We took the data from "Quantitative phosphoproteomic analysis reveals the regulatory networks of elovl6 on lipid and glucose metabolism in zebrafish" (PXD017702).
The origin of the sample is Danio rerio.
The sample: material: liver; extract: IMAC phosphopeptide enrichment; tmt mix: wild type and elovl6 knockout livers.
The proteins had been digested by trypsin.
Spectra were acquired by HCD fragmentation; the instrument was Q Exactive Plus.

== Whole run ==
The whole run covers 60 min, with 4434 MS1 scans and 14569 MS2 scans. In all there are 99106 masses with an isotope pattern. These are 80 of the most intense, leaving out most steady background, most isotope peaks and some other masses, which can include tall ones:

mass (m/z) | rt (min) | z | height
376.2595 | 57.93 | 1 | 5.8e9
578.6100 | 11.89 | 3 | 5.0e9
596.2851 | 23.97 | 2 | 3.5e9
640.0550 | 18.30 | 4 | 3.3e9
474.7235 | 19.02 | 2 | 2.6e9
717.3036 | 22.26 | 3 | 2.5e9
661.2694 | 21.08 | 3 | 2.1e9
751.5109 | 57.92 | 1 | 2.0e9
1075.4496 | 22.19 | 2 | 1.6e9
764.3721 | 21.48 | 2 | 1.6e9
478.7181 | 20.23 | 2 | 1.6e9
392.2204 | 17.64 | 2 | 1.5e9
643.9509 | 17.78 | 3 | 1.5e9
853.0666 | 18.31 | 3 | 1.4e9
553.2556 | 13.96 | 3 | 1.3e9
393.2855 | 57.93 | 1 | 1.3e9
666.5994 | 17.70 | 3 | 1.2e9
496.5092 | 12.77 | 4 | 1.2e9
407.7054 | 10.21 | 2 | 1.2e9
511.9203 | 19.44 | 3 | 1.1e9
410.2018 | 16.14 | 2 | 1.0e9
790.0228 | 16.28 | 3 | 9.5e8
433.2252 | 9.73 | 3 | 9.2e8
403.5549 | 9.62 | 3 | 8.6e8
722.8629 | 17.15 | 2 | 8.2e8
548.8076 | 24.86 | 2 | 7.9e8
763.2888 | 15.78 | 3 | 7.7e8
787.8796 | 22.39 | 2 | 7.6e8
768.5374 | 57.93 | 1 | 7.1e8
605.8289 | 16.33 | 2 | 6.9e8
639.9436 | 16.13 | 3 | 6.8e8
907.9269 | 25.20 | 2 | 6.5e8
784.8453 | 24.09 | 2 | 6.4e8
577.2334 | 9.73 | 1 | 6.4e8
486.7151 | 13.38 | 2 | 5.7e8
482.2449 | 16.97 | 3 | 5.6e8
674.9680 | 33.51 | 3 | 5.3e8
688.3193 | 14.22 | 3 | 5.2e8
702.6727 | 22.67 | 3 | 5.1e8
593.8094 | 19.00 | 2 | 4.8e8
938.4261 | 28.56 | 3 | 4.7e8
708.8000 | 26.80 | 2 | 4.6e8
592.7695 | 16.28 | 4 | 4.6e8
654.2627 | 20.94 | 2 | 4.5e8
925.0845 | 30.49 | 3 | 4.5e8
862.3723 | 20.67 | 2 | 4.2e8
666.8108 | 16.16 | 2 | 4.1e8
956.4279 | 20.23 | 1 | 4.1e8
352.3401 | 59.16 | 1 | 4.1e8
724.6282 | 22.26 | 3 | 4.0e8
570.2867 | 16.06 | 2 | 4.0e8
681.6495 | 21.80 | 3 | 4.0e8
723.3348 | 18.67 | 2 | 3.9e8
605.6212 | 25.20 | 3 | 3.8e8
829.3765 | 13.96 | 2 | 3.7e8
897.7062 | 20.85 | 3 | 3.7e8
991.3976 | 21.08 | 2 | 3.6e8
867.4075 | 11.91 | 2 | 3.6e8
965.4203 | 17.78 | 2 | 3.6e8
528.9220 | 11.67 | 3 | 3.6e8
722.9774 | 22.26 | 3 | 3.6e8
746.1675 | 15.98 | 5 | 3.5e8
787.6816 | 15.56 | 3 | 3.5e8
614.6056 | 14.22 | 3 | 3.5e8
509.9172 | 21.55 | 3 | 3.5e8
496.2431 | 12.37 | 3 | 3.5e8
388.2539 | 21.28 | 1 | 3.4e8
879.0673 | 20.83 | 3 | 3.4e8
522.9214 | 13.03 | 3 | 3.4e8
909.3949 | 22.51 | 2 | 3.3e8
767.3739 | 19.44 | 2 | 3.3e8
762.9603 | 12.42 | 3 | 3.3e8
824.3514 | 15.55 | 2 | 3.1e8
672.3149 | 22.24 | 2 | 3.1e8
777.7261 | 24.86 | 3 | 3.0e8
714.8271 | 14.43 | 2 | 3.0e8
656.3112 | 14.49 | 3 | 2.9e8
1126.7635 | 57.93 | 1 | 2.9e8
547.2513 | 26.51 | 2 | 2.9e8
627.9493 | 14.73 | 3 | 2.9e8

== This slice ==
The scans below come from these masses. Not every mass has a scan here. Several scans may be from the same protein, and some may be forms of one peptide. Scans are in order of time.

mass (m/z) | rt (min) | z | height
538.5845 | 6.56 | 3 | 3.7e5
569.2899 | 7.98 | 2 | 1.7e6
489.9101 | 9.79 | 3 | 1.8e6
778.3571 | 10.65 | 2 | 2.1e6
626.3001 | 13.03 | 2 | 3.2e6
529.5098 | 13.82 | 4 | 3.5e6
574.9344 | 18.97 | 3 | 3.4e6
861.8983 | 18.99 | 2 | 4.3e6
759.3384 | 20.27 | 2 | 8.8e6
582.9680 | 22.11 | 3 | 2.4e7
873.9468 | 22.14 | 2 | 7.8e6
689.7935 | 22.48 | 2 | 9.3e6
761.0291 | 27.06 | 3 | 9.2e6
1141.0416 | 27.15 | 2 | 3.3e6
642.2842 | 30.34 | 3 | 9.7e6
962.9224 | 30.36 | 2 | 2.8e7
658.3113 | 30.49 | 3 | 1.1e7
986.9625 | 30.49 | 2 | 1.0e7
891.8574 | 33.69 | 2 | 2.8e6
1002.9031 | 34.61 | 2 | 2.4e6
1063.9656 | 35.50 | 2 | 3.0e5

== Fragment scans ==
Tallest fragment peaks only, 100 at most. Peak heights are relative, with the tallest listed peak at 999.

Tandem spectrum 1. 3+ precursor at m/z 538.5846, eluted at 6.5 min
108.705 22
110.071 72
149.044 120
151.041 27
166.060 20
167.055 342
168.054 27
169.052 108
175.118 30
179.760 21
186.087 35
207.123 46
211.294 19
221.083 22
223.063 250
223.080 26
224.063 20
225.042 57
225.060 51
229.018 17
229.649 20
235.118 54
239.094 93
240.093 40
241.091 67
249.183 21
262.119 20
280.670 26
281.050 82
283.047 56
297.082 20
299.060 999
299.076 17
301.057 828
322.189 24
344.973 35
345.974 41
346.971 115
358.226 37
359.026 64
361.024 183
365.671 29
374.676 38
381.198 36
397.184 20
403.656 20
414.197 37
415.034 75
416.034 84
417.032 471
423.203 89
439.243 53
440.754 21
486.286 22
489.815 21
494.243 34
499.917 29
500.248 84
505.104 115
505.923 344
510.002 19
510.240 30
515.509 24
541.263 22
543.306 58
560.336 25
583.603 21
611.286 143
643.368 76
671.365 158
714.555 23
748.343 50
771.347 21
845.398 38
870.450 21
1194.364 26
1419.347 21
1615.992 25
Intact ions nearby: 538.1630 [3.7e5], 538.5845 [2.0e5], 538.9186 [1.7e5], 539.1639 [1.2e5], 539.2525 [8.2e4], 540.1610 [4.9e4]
Best hit: [+229.1629]-QQGQPHTEHS[+79.9663]R [fairly high]
Peak labels:
  110.071 H immonium
  175.118 y1
  240.093 y3^2
  358.226 b1
  374.676 y6-H3PO4^2
  381.198 y3-H3PO4
  423.203 y7-H3PO4^2
  486.286 b2
  505.923 precursor-H3PO4^3
  510.240 y4-H3PO4
  543.306 b3
  611.286 y5-H3PO4
  643.368 a4
  671.365 b4
  748.343 y6-H3PO4
  845.398 y7-H3PO4

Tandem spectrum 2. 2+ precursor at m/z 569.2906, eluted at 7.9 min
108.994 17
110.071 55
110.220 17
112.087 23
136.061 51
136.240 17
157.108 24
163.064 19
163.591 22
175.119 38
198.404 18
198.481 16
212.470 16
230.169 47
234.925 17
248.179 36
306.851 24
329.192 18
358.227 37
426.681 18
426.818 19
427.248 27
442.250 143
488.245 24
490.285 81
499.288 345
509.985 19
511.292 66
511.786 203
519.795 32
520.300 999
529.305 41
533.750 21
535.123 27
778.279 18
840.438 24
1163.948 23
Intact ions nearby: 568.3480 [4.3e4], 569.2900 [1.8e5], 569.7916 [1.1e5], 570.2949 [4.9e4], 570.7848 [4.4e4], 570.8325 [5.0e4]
Best hit: no reliable match

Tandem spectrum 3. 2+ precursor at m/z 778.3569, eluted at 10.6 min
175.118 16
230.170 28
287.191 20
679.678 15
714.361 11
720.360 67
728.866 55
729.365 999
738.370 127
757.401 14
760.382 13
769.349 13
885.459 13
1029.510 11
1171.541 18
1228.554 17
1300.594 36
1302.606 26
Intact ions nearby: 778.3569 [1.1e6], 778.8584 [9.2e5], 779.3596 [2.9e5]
Best hit: [+229.1629]-GPSSAQQGSGQS[+79.9663]R [medium]; else [+229.1629]-GPSSAQQGS[+79.9663]GQSR [very low]
The fragments leave the site open.
Peak labels (best match):
  175.118 y1
  230.170 tag ion
  287.191 b1
  729.365 precursor-H3PO4^2
  757.401 b6
  769.349 precursor-H2O^2
  885.459 b7
  1029.510 b9
  1171.541 y12-H3PO4

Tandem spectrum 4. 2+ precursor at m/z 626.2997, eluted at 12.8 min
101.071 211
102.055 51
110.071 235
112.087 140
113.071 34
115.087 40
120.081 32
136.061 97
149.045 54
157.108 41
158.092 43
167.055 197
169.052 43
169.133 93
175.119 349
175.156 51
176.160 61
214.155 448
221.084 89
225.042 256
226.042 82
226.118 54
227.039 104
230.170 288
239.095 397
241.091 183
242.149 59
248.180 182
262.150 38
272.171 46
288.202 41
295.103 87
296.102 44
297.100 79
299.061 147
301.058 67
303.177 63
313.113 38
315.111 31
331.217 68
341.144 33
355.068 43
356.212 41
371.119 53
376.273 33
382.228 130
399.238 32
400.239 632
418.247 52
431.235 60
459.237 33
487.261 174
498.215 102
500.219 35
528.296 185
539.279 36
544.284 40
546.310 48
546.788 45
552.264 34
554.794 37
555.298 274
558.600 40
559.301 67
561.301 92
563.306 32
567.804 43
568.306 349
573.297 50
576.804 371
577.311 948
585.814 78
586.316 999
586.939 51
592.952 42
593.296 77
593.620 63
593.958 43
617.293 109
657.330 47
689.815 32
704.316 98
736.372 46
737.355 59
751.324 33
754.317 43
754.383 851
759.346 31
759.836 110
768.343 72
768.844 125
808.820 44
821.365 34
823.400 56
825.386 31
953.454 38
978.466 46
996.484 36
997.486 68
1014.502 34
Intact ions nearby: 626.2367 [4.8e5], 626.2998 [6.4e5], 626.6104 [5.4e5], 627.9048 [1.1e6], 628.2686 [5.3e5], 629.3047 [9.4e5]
Best hit: [+229.1629]-TS[+79.9663]PPEQQR [high]
Peak labels:
  101.071 Q immonium
  102.055 E immonium
  112.087 R-NH3 immonium
  157.108 y1-H2O
  158.092 y1-NH3
  175.119 y1
  230.170 tag ion
  303.177 y2
  331.217 b1
  400.239 b2-H3PO4
  431.235 y3
  498.215 b2
  577.311 precursor-H3PO4^2
  617.293 precursor-H2O^2
  657.330 y5
  736.372 y6-H2O
  737.355 y6-NH3
  754.383 y6
  821.365 b5
  823.400 y7-H3PO4

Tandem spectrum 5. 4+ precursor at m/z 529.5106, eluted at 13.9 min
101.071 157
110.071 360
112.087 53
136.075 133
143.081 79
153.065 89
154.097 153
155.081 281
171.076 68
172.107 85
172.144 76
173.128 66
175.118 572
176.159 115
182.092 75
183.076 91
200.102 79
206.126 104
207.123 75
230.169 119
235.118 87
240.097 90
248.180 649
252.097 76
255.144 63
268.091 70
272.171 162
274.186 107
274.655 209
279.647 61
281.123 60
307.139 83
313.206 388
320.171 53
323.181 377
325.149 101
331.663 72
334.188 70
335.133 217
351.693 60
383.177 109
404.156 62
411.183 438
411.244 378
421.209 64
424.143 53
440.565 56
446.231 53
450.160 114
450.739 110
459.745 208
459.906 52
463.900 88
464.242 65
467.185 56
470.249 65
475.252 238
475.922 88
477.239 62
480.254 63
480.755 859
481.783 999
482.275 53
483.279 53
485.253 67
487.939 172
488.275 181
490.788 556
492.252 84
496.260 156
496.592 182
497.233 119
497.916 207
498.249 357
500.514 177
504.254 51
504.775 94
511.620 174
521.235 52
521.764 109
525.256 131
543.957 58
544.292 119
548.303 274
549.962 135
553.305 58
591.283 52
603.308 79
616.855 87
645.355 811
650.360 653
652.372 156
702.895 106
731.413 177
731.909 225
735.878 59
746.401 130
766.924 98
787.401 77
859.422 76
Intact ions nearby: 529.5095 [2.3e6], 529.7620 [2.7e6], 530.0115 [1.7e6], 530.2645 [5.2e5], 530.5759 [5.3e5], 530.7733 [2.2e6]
Best hit: [+229.1629]-QAS[+79.9663]TDAGTAGTVTPHHVR [low]; else [+229.1629]-QAST[+79.9663]DAGTAGTVTPHHVR [very low]
The fragments leave the site open.
Peak labels (best match):
  101.071 Q immonium
  110.071 H immonium
  112.087 R-NH3 immonium
  175.118 y1
  206.126 y3^2
  230.169 tag ion
  274.186 y2
  274.655 y4^2
  323.181 y5^2
  411.244 y3
  525.256 precursor-NH3^4
  548.303 y4
  645.355 y5
  746.401 y6

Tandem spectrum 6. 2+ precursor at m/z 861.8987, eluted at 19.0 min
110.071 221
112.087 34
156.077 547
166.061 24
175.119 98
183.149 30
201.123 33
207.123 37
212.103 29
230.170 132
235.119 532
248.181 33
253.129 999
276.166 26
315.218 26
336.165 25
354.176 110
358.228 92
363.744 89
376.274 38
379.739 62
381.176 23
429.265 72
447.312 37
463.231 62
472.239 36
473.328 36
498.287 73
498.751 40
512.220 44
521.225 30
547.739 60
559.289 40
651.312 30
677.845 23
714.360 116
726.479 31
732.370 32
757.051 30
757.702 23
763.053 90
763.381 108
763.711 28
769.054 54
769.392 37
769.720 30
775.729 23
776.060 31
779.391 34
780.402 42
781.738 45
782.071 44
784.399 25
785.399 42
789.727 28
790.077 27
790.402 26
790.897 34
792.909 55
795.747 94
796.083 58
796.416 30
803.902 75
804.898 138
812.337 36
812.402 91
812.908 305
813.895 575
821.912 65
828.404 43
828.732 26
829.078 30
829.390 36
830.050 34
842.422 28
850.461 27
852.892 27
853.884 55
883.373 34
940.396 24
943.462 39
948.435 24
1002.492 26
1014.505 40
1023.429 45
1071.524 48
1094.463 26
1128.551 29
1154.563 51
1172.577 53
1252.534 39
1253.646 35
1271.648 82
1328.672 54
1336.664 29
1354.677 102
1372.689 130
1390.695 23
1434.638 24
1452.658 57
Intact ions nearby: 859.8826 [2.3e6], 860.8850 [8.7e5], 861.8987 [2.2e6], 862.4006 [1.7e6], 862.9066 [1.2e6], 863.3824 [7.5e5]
Best hit: [+229.1629]-QAS[+79.9663]TDAGTAGTVTPH [fairly high]; else [+229.1629]-QAST[+79.9663]DAGTAGTVTPH [very low]
The fragments leave the site open.
Peak labels (best match):
  110.071 H immonium
  156.077 y1
  201.123 TV internal
  230.170 tag ion
  235.119 y2-H2O
  253.129 y2
  336.165 y3-H2O
  354.176 y3
  358.228 b1
  429.265 b2
  498.287 b3-H3PO4
  714.360 b5-H3PO4
  785.399 b6-H3PO4
  812.337 b5
  812.908 precursor-H3PO4^2
  842.422 b7-H3PO4
  852.892 precursor-H2O^2
  883.373 b6
  940.396 b7
  943.462 b8-H3PO4
  1014.505 b9-H3PO4
  1023.429 b8-H2O
  1071.524 b10-H3PO4
  1094.463 b9-H2O
  1172.577 b11-H3PO4
  1252.534 b11-H2O
  1271.648 b12-H3PO4
  1372.689 b13-H3PO4
  1452.658 b13-H2O

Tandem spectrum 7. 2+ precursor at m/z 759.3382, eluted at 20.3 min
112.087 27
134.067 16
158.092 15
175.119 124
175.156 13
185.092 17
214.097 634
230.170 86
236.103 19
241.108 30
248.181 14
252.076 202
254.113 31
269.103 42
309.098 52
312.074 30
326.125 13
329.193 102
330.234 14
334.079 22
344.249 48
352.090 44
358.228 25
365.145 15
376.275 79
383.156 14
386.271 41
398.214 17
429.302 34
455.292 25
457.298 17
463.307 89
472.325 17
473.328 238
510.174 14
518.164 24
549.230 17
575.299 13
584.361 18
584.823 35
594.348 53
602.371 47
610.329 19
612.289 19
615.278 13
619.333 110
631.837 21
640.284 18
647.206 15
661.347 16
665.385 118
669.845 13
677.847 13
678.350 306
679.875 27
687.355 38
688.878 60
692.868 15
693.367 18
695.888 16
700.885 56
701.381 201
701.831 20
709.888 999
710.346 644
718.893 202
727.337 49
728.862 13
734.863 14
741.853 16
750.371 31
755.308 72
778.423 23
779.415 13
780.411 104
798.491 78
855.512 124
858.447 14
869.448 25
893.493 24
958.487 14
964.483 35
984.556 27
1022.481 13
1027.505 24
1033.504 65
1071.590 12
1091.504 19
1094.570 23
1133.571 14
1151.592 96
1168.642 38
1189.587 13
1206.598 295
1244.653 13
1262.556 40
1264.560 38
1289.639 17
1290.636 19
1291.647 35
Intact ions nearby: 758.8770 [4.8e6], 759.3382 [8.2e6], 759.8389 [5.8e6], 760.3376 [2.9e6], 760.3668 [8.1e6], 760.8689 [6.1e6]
Best hit: [+229.1629]-QVM[+15.9949]ATMDS[+79.9663]PGR [medium]; else [+229.1629]-QVMATM[+15.9949]DS[+79.9663]PGR [very low]
The fragments leave the site open.
Peak labels (best match):
  112.087 R-NH3 immonium
  158.092 y1-NH3
  175.119 y1
  230.170 tag ion
  329.193 y3
  330.234 a1
  358.228 b1
  398.214 y4-H3PO4
  429.302 a2
  457.298 b2
  710.346 precursor-H3PO4^2
  727.337 precursor-CH4SO^2
  958.487 b7-CH4SO
  1022.481 b7
  1091.504 b8-H3PO4

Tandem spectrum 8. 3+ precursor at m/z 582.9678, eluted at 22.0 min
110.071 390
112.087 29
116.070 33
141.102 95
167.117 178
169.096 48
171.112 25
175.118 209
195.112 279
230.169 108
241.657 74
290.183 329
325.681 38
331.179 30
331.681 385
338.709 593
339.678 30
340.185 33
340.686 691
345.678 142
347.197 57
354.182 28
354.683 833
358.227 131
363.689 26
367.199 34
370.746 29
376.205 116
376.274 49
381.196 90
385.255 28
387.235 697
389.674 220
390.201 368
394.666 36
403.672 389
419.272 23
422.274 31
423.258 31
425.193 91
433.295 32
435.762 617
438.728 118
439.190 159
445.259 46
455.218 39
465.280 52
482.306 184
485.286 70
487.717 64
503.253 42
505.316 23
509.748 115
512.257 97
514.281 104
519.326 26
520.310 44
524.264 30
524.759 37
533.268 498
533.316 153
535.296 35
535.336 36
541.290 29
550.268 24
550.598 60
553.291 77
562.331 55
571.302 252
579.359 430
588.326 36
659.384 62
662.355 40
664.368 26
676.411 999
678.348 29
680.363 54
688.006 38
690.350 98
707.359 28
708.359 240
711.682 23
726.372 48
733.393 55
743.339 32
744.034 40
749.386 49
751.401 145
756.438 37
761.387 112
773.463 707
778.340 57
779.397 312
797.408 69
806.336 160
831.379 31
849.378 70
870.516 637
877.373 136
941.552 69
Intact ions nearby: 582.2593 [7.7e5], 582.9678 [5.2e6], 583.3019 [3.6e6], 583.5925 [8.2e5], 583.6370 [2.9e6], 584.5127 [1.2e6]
Best hit: [+229.1629]-QSS[+79.9663]GHAPPPPPPLR [fairly high]
Peak labels:
  110.071 H immonium
  112.087 R-NH3 immonium
  141.102 AP-CO internal
  167.117 PP-CO internal
  169.096 AP internal
  175.118 y1
  195.112 PP internal
  230.169 tag ion
  241.657 y4^2
  290.183 y5^2
  338.709 y6^2
  354.683 b5-H3PO4^2
  358.227 b1
  385.255 y3
  387.235 y7^2
  390.201 b6-H3PO4^2
  394.666 b5-H2O^2
  403.672 b5^2
  435.762 y8^2
  438.728 b7-H3PO4^2
  439.190 b6^2
  445.259 b2
  465.280 y4-NH3
  482.306 y4
  487.717 b7^2
  514.281 b3-H3PO4
  562.331 y5-NH3
  571.302 b4-H3PO4
  579.359 y5
  659.384 y6-NH3
  676.411 y6
  708.359 b5-H3PO4
  756.438 y7-NH3
  773.463 y7
  778.340 a5
  779.397 b6-H3PO4
  806.336 b5
  849.378 a6
  870.516 y8
  877.373 b6
  941.552 y9

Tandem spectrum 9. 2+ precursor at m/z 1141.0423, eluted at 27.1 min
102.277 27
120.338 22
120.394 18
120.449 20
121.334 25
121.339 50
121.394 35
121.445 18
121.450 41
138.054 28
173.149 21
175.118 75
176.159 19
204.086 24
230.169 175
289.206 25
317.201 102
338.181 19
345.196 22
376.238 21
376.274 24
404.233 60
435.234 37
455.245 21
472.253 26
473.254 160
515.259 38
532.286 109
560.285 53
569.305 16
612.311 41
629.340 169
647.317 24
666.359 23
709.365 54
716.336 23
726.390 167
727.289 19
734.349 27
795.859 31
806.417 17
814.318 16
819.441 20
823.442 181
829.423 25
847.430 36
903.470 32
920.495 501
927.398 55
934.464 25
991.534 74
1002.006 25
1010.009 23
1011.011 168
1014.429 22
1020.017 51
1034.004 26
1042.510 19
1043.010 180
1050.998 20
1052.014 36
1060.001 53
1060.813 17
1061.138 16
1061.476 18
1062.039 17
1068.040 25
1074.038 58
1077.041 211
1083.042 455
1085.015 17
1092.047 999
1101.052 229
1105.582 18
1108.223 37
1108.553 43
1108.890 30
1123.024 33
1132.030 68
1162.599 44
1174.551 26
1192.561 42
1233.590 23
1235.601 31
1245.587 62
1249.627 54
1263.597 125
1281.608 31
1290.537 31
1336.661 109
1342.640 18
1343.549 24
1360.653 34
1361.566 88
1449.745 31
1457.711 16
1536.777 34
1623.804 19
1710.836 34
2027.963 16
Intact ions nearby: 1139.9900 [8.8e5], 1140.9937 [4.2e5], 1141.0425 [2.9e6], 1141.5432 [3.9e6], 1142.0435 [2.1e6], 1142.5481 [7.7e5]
Best hit: [+229.1629]-SSS[+79.9663]SSSISSGNAPPPPPPYR [fairly high]
Peak labels:
  175.118 y1
  230.169 tag ion
  289.206 a1
  317.201 b1
  338.181 y2
  376.238 a2
  404.233 b2
  435.234 y3
  473.254 b3-H3PO4
  515.259 y4-NH3
  532.286 y4
  560.285 b4-H3PO4
  612.311 y5-NH3
  629.340 y5
  647.317 b5-H3PO4
  709.365 y6-NH3
  726.390 y6
  727.289 b5-H2O
  734.349 b6-H3PO4
  806.417 y7-NH3
  814.318 b6-H2O
  823.442 y7
  847.430 b7-H3PO4
  903.470 y8-NH3
  920.495 y8
  927.398 b7-H2O
  934.464 b8-H3PO4
  991.534 y9
  1014.429 b8-H2O
  1092.047 precursor-H3PO4^2
  1105.582 y10
  1132.030 precursor-H2O^2
  1162.599 y11
  1192.561 b11-H3PO4
  1249.627 y12
  1263.597 b12-H3PO4
  1290.537 b11
  1336.661 y13
  1360.653 b13-H3PO4
  1361.566 b12
  1449.745 y14
  1457.711 b14-H3PO4
  1536.777 y15
  1623.804 y16
  1710.836 y17

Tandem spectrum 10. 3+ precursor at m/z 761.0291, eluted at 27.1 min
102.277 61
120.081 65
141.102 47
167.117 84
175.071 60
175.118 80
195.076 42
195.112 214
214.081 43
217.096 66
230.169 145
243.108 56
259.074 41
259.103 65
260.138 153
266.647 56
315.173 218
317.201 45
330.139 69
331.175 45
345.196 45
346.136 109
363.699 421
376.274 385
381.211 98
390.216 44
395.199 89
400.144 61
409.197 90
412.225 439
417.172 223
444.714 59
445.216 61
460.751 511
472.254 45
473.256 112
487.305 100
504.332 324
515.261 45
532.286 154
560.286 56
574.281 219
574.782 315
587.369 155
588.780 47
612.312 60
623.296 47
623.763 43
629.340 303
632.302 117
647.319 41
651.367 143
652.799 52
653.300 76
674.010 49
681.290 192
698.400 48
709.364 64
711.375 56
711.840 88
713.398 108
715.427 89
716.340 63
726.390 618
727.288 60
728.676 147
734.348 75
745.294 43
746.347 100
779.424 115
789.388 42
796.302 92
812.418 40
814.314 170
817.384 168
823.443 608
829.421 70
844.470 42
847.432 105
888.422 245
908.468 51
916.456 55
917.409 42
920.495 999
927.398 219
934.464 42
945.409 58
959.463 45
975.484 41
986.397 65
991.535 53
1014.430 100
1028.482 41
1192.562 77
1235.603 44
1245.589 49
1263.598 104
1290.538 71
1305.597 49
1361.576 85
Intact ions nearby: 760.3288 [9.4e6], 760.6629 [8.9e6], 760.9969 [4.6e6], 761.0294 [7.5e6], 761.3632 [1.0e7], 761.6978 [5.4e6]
Best hit: [+229.1629]-SS[+79.9663]SSSSISSGNAPPPPPPYR [low]; else [+229.1629]-SSS[+79.9663]SSSISSGNAPPPPPPYR [low]; else [+229.1629]-SSSS[+79.9663]SSISSGNAPPPPPPYR [very low]
The fragments leave the site open.
Peak labels (best match):
  167.117 PP-CO internal
  175.071 SS internal
  175.118 y1
  195.112 PP internal
  230.169 tag ion
  243.108 GNA internal
  259.103 SGN internal
  266.647 y4^2
  315.173 y5^2
  317.201 b1
  330.139 SGNA internal
  346.136 SSGN internal
  363.699 y6^2
  412.225 y7^2
  460.751 y8^2
  473.256 b3-H3PO4
  515.261 y4-NH3
  532.286 y4
  560.286 b4-H3PO4
  612.312 y5-NH3
  629.340 y5
  647.319 b5-H3PO4
  709.364 y6-NH3
  726.390 y6
  727.288 b5-H2O
  734.348 b6-H3PO4
  745.294 b5
  814.314 b6-H2O
  823.443 y7
  847.432 b7-H3PO4
  917.409 a7
  920.495 y8
  927.398 b7-H2O
  934.464 b8-H3PO4
  945.409 b7
  991.535 y9
  1014.430 b8-H2O
  1192.562 b11-H3PO4
  1263.598 b12-H3PO4
  1290.538 b11
  1361.576 b12

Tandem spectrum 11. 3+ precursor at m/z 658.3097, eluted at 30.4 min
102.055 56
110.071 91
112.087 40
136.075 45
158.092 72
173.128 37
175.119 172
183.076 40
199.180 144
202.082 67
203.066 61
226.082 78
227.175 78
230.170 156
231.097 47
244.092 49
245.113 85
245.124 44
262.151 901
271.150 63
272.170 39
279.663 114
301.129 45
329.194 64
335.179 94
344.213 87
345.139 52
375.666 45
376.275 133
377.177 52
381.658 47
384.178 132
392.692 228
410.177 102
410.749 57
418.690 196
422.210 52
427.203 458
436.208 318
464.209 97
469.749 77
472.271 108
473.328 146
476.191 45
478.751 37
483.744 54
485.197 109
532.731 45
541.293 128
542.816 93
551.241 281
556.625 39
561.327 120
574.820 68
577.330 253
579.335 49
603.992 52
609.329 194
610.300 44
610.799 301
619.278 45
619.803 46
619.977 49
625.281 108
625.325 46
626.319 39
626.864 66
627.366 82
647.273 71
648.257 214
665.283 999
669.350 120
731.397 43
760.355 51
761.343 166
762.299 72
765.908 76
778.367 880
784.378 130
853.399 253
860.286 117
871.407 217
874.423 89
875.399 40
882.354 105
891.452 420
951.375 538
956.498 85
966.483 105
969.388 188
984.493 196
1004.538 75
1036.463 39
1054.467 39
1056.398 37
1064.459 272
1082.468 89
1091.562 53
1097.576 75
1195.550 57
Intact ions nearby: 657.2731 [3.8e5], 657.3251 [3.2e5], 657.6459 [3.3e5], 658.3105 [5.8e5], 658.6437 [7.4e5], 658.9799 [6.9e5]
Best hit: [+229.1629]-NQS[+79.9663]QDSLLLNSSDSR [high]
Peak labels:
  112.087 R-NH3 immonium
  158.092 y1-NH3
  175.119 y1
  199.180 LL-CO internal
  202.082 NS internal
  203.066 DS internal
  227.175 LL internal
  230.170 tag ion
  244.092 QD internal
  245.124 y2-NH3
  262.151 y2
  344.213 b1
  377.177 y3
  464.209 y4
  472.271 b2
  541.293 b3-H3PO4
  551.241 y5
  647.273 y6-H2O
  648.257 y6-NH3
  665.283 y6
  669.350 b4-H3PO4
  760.355 y7-H2O
  761.343 y7-NH3
  778.367 y7
  784.378 b5-H3PO4
  871.407 b6-H3PO4
  874.423 y8-NH3
  882.354 b5
  891.452 y8
  951.375 b6-H2O
  969.388 b6
  984.493 b7-H3PO4
  1004.538 y9
  1064.459 b7-H2O
  1082.468 b7
  1091.562 y10
  1097.576 b8-H3PO4
  1195.550 b8

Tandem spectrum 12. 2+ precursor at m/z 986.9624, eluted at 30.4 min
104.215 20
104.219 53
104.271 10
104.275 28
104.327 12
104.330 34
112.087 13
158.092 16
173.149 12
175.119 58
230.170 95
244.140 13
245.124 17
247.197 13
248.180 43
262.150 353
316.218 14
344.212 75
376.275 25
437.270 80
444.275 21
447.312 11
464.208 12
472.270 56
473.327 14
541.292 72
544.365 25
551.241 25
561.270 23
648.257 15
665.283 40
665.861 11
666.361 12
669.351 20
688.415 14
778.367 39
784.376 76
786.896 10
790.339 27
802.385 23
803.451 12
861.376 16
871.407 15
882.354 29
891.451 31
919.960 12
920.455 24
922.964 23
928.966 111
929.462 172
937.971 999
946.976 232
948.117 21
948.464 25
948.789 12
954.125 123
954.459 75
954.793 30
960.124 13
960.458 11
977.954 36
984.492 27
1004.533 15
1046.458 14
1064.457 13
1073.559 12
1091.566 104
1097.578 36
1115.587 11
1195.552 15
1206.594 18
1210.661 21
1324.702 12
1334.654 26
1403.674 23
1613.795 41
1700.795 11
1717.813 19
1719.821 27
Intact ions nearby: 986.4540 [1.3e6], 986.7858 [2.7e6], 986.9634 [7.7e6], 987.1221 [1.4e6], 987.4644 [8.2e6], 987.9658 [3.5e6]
Same neutral mass as scan 11, at another charge and at about the same time. Shared peaks include that scan's y2, y4, y5, y6, y7, y8, y9 and y10.
Best hit: [+229.1629]-NQS[+79.9663]QDSLLLNSSDSR [high]
Peak labels:
  112.087 R-NH3 immonium
  158.092 y1-NH3
  175.119 y1
  230.170 tag ion
  244.140 y2-H2O
  245.124 y2-NH3
  262.150 y2
  316.218 a1
  344.212 b1
  444.275 a2
  464.208 y4
  472.270 b2
  541.292 b3-H3PO4
  551.241 y5
  648.257 y6-NH3
  665.283 y6
  669.351 b4-H3PO4
  778.367 y7
  784.376 b5-H3PO4
  871.407 b6-H3PO4
  882.354 b5
  891.451 y8
  937.971 precursor-H3PO4^2
  977.954 precursor-H2O^2
  984.492 b7-H3PO4
  1004.533 y9
  1064.457 b7-H2O
  1073.559 y10-H2O
  1091.566 y10
  1097.578 b8-H3PO4
  1195.552 b8
  1206.594 y11
  1210.661 b9-H3PO4
  1324.702 b10-H3PO4
  1334.654 y12
  1403.674 y13-H3PO4
  1613.795 b13-H3PO4

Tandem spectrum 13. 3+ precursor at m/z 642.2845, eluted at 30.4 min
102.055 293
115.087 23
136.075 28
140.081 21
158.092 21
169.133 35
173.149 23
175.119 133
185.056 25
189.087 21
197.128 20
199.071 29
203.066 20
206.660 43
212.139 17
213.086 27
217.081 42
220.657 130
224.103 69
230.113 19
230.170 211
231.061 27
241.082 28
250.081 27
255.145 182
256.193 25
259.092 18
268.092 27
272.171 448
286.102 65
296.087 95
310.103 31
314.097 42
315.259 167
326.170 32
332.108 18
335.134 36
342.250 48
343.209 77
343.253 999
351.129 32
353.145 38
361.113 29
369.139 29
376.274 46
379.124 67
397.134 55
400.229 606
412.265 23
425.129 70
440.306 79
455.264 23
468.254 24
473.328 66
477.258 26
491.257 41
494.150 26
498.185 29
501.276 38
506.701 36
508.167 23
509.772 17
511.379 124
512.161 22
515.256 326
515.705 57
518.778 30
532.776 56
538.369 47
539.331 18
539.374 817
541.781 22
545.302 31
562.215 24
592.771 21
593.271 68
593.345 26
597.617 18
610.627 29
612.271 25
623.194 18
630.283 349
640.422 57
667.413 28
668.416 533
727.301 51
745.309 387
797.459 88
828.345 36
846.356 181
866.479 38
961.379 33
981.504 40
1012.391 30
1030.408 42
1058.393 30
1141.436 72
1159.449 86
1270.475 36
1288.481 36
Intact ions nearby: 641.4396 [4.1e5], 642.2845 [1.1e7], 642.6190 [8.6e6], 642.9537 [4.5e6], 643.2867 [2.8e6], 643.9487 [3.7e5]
Best hit: [+229.1629]-IPVEES[+79.9663]DTDDDGAPR [high]
Peak labels:
  102.055 E immonium
  158.092 y1-NH3
  169.133 PV-CO internal
  175.119 y1
  189.087 DT-CO internal
  197.128 PV internal
  199.071 DT-H2O internal
  203.066 DD-CO internal
  217.081 DT internal
  230.170 tag ion
  231.061 DD internal
  241.082 EE-H2O internal
  255.145 y2-NH3
  259.092 EE internal
  272.171 y2
  314.097 DTD-H2O internal
  315.259 a1
  326.170 PVE internal
  332.108 DTD internal
  343.209 y3
  343.253 b1
  400.229 y4
  440.306 b2
  511.379 a3
  515.256 y5
  515.705 y10-H3PO4^2
  539.374 b3
  612.271 y6-H2O
  630.283 y6
  640.422 a4
  668.416 b4
  727.301 y7-H2O
  745.309 y7
  797.459 b5
  828.345 y8-H2O
  846.356 y8
  866.479 b6-H3PO4
  961.379 y9
  981.504 b7-H3PO4
  1030.408 y10-H3PO4
  1159.449 y11-H3PO4
  1288.481 y12-H3PO4

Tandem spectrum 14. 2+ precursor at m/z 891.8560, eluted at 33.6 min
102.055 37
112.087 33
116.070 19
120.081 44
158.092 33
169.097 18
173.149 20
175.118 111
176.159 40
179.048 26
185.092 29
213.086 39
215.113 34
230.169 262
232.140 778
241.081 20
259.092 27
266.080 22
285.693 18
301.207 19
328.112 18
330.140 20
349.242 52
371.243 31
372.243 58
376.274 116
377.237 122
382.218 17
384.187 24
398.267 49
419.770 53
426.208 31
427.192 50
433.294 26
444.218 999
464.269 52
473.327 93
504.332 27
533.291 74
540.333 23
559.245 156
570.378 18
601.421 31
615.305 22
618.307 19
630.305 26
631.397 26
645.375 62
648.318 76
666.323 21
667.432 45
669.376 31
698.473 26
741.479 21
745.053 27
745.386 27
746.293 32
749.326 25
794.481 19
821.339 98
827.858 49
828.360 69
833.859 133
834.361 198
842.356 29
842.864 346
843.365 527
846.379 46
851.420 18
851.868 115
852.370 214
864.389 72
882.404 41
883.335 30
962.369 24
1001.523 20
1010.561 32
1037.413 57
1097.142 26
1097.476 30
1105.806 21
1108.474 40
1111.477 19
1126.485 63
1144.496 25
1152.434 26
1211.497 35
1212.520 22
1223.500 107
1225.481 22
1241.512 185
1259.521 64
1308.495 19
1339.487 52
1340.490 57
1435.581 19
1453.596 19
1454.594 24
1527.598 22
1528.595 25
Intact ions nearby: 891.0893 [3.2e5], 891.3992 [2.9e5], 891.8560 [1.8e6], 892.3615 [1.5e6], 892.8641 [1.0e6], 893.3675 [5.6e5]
Best hit: [+229.1629]-FSS[+79.9663]DTDFDDPDGR [high]
Peak labels:
  112.087 R-NH3 immonium
  120.081 F immonium
  158.092 y1-NH3
  175.118 y1
  185.092 DP-CO internal
  213.086 DP internal
  215.113 y2-NH3
  230.169 tag ion
  232.140 y2
  328.112 DDP internal
  330.140 y3-NH3
  349.242 a1
  377.237 b1
  426.208 y4-H2O
  427.192 y4-NH3
  444.218 y4
  464.269 b2
  533.291 b3-H3PO4
  559.245 y5
  648.318 b4-H3PO4
  746.293 b4
  821.339 y7
  842.864 precursor-H3PO4^2
  843.365 precursor-H3PO4^2 13C
  864.389 b6-H3PO4
  883.335 precursor-NH3^2
  962.369 b6
  1037.413 y9
  1126.485 b8-H3PO4
  1152.434 y10
  1241.512 b9-H3PO4
  1308.495 y12-H3PO4
  1339.487 b9
  1340.490 b9 13C
  1453.596 b11-H3PO4
  1454.594 b11-H3PO4 13C

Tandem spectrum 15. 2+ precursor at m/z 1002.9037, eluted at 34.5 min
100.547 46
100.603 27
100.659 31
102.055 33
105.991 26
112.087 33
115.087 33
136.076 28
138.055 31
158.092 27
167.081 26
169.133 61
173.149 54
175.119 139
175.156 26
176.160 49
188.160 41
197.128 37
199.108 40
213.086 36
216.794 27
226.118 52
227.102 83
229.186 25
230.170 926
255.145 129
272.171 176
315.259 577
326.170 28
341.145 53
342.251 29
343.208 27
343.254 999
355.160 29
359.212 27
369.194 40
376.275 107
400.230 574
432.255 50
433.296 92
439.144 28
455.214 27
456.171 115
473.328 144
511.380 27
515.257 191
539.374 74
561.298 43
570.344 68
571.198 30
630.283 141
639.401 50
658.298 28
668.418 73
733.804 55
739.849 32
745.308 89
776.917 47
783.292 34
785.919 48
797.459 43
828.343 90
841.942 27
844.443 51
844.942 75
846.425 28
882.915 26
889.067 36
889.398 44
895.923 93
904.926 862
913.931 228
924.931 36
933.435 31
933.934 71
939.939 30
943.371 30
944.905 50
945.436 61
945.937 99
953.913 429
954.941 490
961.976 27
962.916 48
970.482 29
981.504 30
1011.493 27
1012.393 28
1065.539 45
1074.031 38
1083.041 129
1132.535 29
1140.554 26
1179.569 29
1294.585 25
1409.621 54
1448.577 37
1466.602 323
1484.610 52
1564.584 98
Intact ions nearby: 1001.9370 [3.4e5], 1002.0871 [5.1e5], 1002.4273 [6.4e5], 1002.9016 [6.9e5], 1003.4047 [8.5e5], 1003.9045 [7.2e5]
Compared with scan 13, the neutral mass is about 79.96 Da heavier. Recurring here: that scan's b5, y1, y2, y3, y4, y5, y6 and y7.
Best hit: [+229.1629]-IPVEES[+79.9663]DT[+79.9663]DDDGAPR [high]
Peak labels:
  102.055 E immonium
  112.087 R-NH3 immonium
  158.092 y1-NH3
  175.119 y1
  226.118 GAP internal
  230.170 tag ion
  255.145 y2-NH3
  272.171 y2
  315.259 a1
  326.170 PVE internal
  341.145 DGAP internal
  343.208 y3
  343.254 b1
  400.230 y4
  455.214 PVEE internal
  511.380 a3
  515.257 y5
  539.374 b3
  630.283 y6
  668.418 b4
  745.308 y7
  797.459 b5
  828.343 y8-H3PO4
  943.371 y9-H3PO4
  953.913 precursor-H3PO4^2
  981.504 b7-H3PO4
  1564.584 y14-H3PO4

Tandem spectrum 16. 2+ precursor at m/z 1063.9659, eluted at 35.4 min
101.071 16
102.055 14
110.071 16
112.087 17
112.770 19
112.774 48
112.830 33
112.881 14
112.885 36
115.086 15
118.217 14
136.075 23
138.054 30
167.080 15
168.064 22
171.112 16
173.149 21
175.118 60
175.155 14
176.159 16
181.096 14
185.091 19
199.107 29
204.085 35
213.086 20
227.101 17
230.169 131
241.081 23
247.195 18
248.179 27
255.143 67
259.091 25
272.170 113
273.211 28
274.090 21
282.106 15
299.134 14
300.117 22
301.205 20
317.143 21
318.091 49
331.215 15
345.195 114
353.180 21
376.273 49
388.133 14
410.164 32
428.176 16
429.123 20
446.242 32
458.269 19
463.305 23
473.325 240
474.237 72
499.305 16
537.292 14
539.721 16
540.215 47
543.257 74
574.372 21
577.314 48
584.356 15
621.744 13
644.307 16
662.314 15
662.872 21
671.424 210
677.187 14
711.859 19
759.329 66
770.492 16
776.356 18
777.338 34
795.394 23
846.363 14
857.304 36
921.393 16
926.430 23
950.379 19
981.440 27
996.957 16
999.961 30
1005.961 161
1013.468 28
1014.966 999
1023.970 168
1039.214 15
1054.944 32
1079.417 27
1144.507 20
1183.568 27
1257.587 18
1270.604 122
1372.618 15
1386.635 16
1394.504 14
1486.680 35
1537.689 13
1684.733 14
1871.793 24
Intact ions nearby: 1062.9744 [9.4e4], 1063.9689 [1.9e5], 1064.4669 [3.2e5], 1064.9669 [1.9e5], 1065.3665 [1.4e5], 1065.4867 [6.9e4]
Best hit: [+229.1629]-DES[+79.9663]TDSGLSMSSYSVPR [high]
Peak labels:
  102.055 E immonium
  112.087 R-NH3 immonium
  136.075 Y immonium
  171.112 GL internal
  175.118 y1
  230.169 tag ion
  255.143 y2-NH3
  272.170 y2
  345.195 b1
  446.242 a2
  458.269 y4
  474.237 b2
  543.257 b3-H3PO4
  644.307 b4-H3PO4
  759.329 b5-H3PO4
  795.394 y7
  846.363 b6-H3PO4
  857.304 b5
  926.430 y8
  1013.468 y9
  1014.966 precursor-H3PO4^2
  1054.944 precursor-H2O^2
  1183.568 y11
  1270.604 y12
  1486.680 y14
  1684.733 y16-H3PO4

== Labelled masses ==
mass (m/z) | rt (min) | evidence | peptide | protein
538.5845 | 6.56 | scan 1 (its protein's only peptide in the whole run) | [+229.1629]-QQGQPHTEHS[+79.9663]R | bltp1 (rests on one peptide)
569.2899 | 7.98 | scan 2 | unknown | -
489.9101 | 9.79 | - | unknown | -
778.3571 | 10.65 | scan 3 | [+229.1629]-GPSSAQQGSGQS[+79.9663]R (site uncertain) | wipf2a
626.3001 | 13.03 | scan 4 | [+229.1629]-TS[+79.9663]PPEQQR | wipf2a
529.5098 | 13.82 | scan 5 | [+229.1629]-QAS[+79.9663]TDAGTAGTVTPHHVR (uncertain) | yap1, if the peptide is right
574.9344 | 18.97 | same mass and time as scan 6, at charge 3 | [+229.1629]-QAS[+79.9663]TDAGTAGTVTPH (site uncertain) | yap1
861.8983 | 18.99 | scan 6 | [+229.1629]-QAS[+79.9663]TDAGTAGTVTPH (site uncertain) | yap1
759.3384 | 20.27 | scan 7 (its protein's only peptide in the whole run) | [+229.1629]-QVM[+15.9949]ATMDS[+79.9663]PGR (site uncertain) | Uncharacterized protein (A0AC58IFG1) (rests on one peptide)
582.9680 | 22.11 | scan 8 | [+229.1629]-QSS[+79.9663]GHAPPPPPPLR | wipf2a
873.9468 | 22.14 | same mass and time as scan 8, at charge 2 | [+229.1629]-QSS[+79.9663]GHAPPPPPPLR | wipf2a
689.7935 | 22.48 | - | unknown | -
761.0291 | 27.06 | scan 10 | [+229.1629]-SS[+79.9663]SSSSISSGNAPPPPPPYR (site uncertain) | wipf2a
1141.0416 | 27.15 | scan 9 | [+229.1629]-SSS[+79.9663]SSSISSGNAPPPPPPYR | wipf2a
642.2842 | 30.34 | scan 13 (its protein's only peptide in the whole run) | [+229.1629]-IPVEES[+79.9663]DTDDDGAPR | nmd3 (rests on one peptide)
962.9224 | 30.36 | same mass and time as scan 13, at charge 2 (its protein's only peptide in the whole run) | [+229.1629]-IPVEES[+79.9663]DTDDDGAPR | nmd3 (rests on one peptide)
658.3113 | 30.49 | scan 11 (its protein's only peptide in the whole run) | [+229.1629]-NQS[+79.9663]QDSLLLNSSDSR | phldb2b (rests on one peptide)
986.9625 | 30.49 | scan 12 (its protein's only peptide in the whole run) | [+229.1629]-NQS[+79.9663]QDSLLLNSSDSR | phldb2b (rests on one peptide)
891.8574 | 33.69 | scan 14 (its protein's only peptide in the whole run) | [+229.1629]-FSS[+79.9663]DTDFDDPDGR | stag2b (rests on one peptide)
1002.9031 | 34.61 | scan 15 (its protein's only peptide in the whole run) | [+229.1629]-IPVEES[+79.9663]DT[+79.9663]DDDGAPR | nmd3 (rests on one peptide)
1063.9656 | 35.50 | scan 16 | [+229.1629]-DES[+79.9663]TDSGLSMSSYSVPR | yap1

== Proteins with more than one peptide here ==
- Scans 3, 4, 8, 9 and 10: 4 peptides of WAS/WASL-interacting protein family, member 2a (wipf2a, F1R8X0). These scans cover residues 156-163, 202-214, 250-269 and 376-389 of its 450 residues.
- Scans 6 and 16: 2 peptides of Transcriptional coactivator YAP1 (yap1, Q1L8J7). These scans cover residues 67-81 and 333-349 of its 442 residues. Scan 5 may belong here too.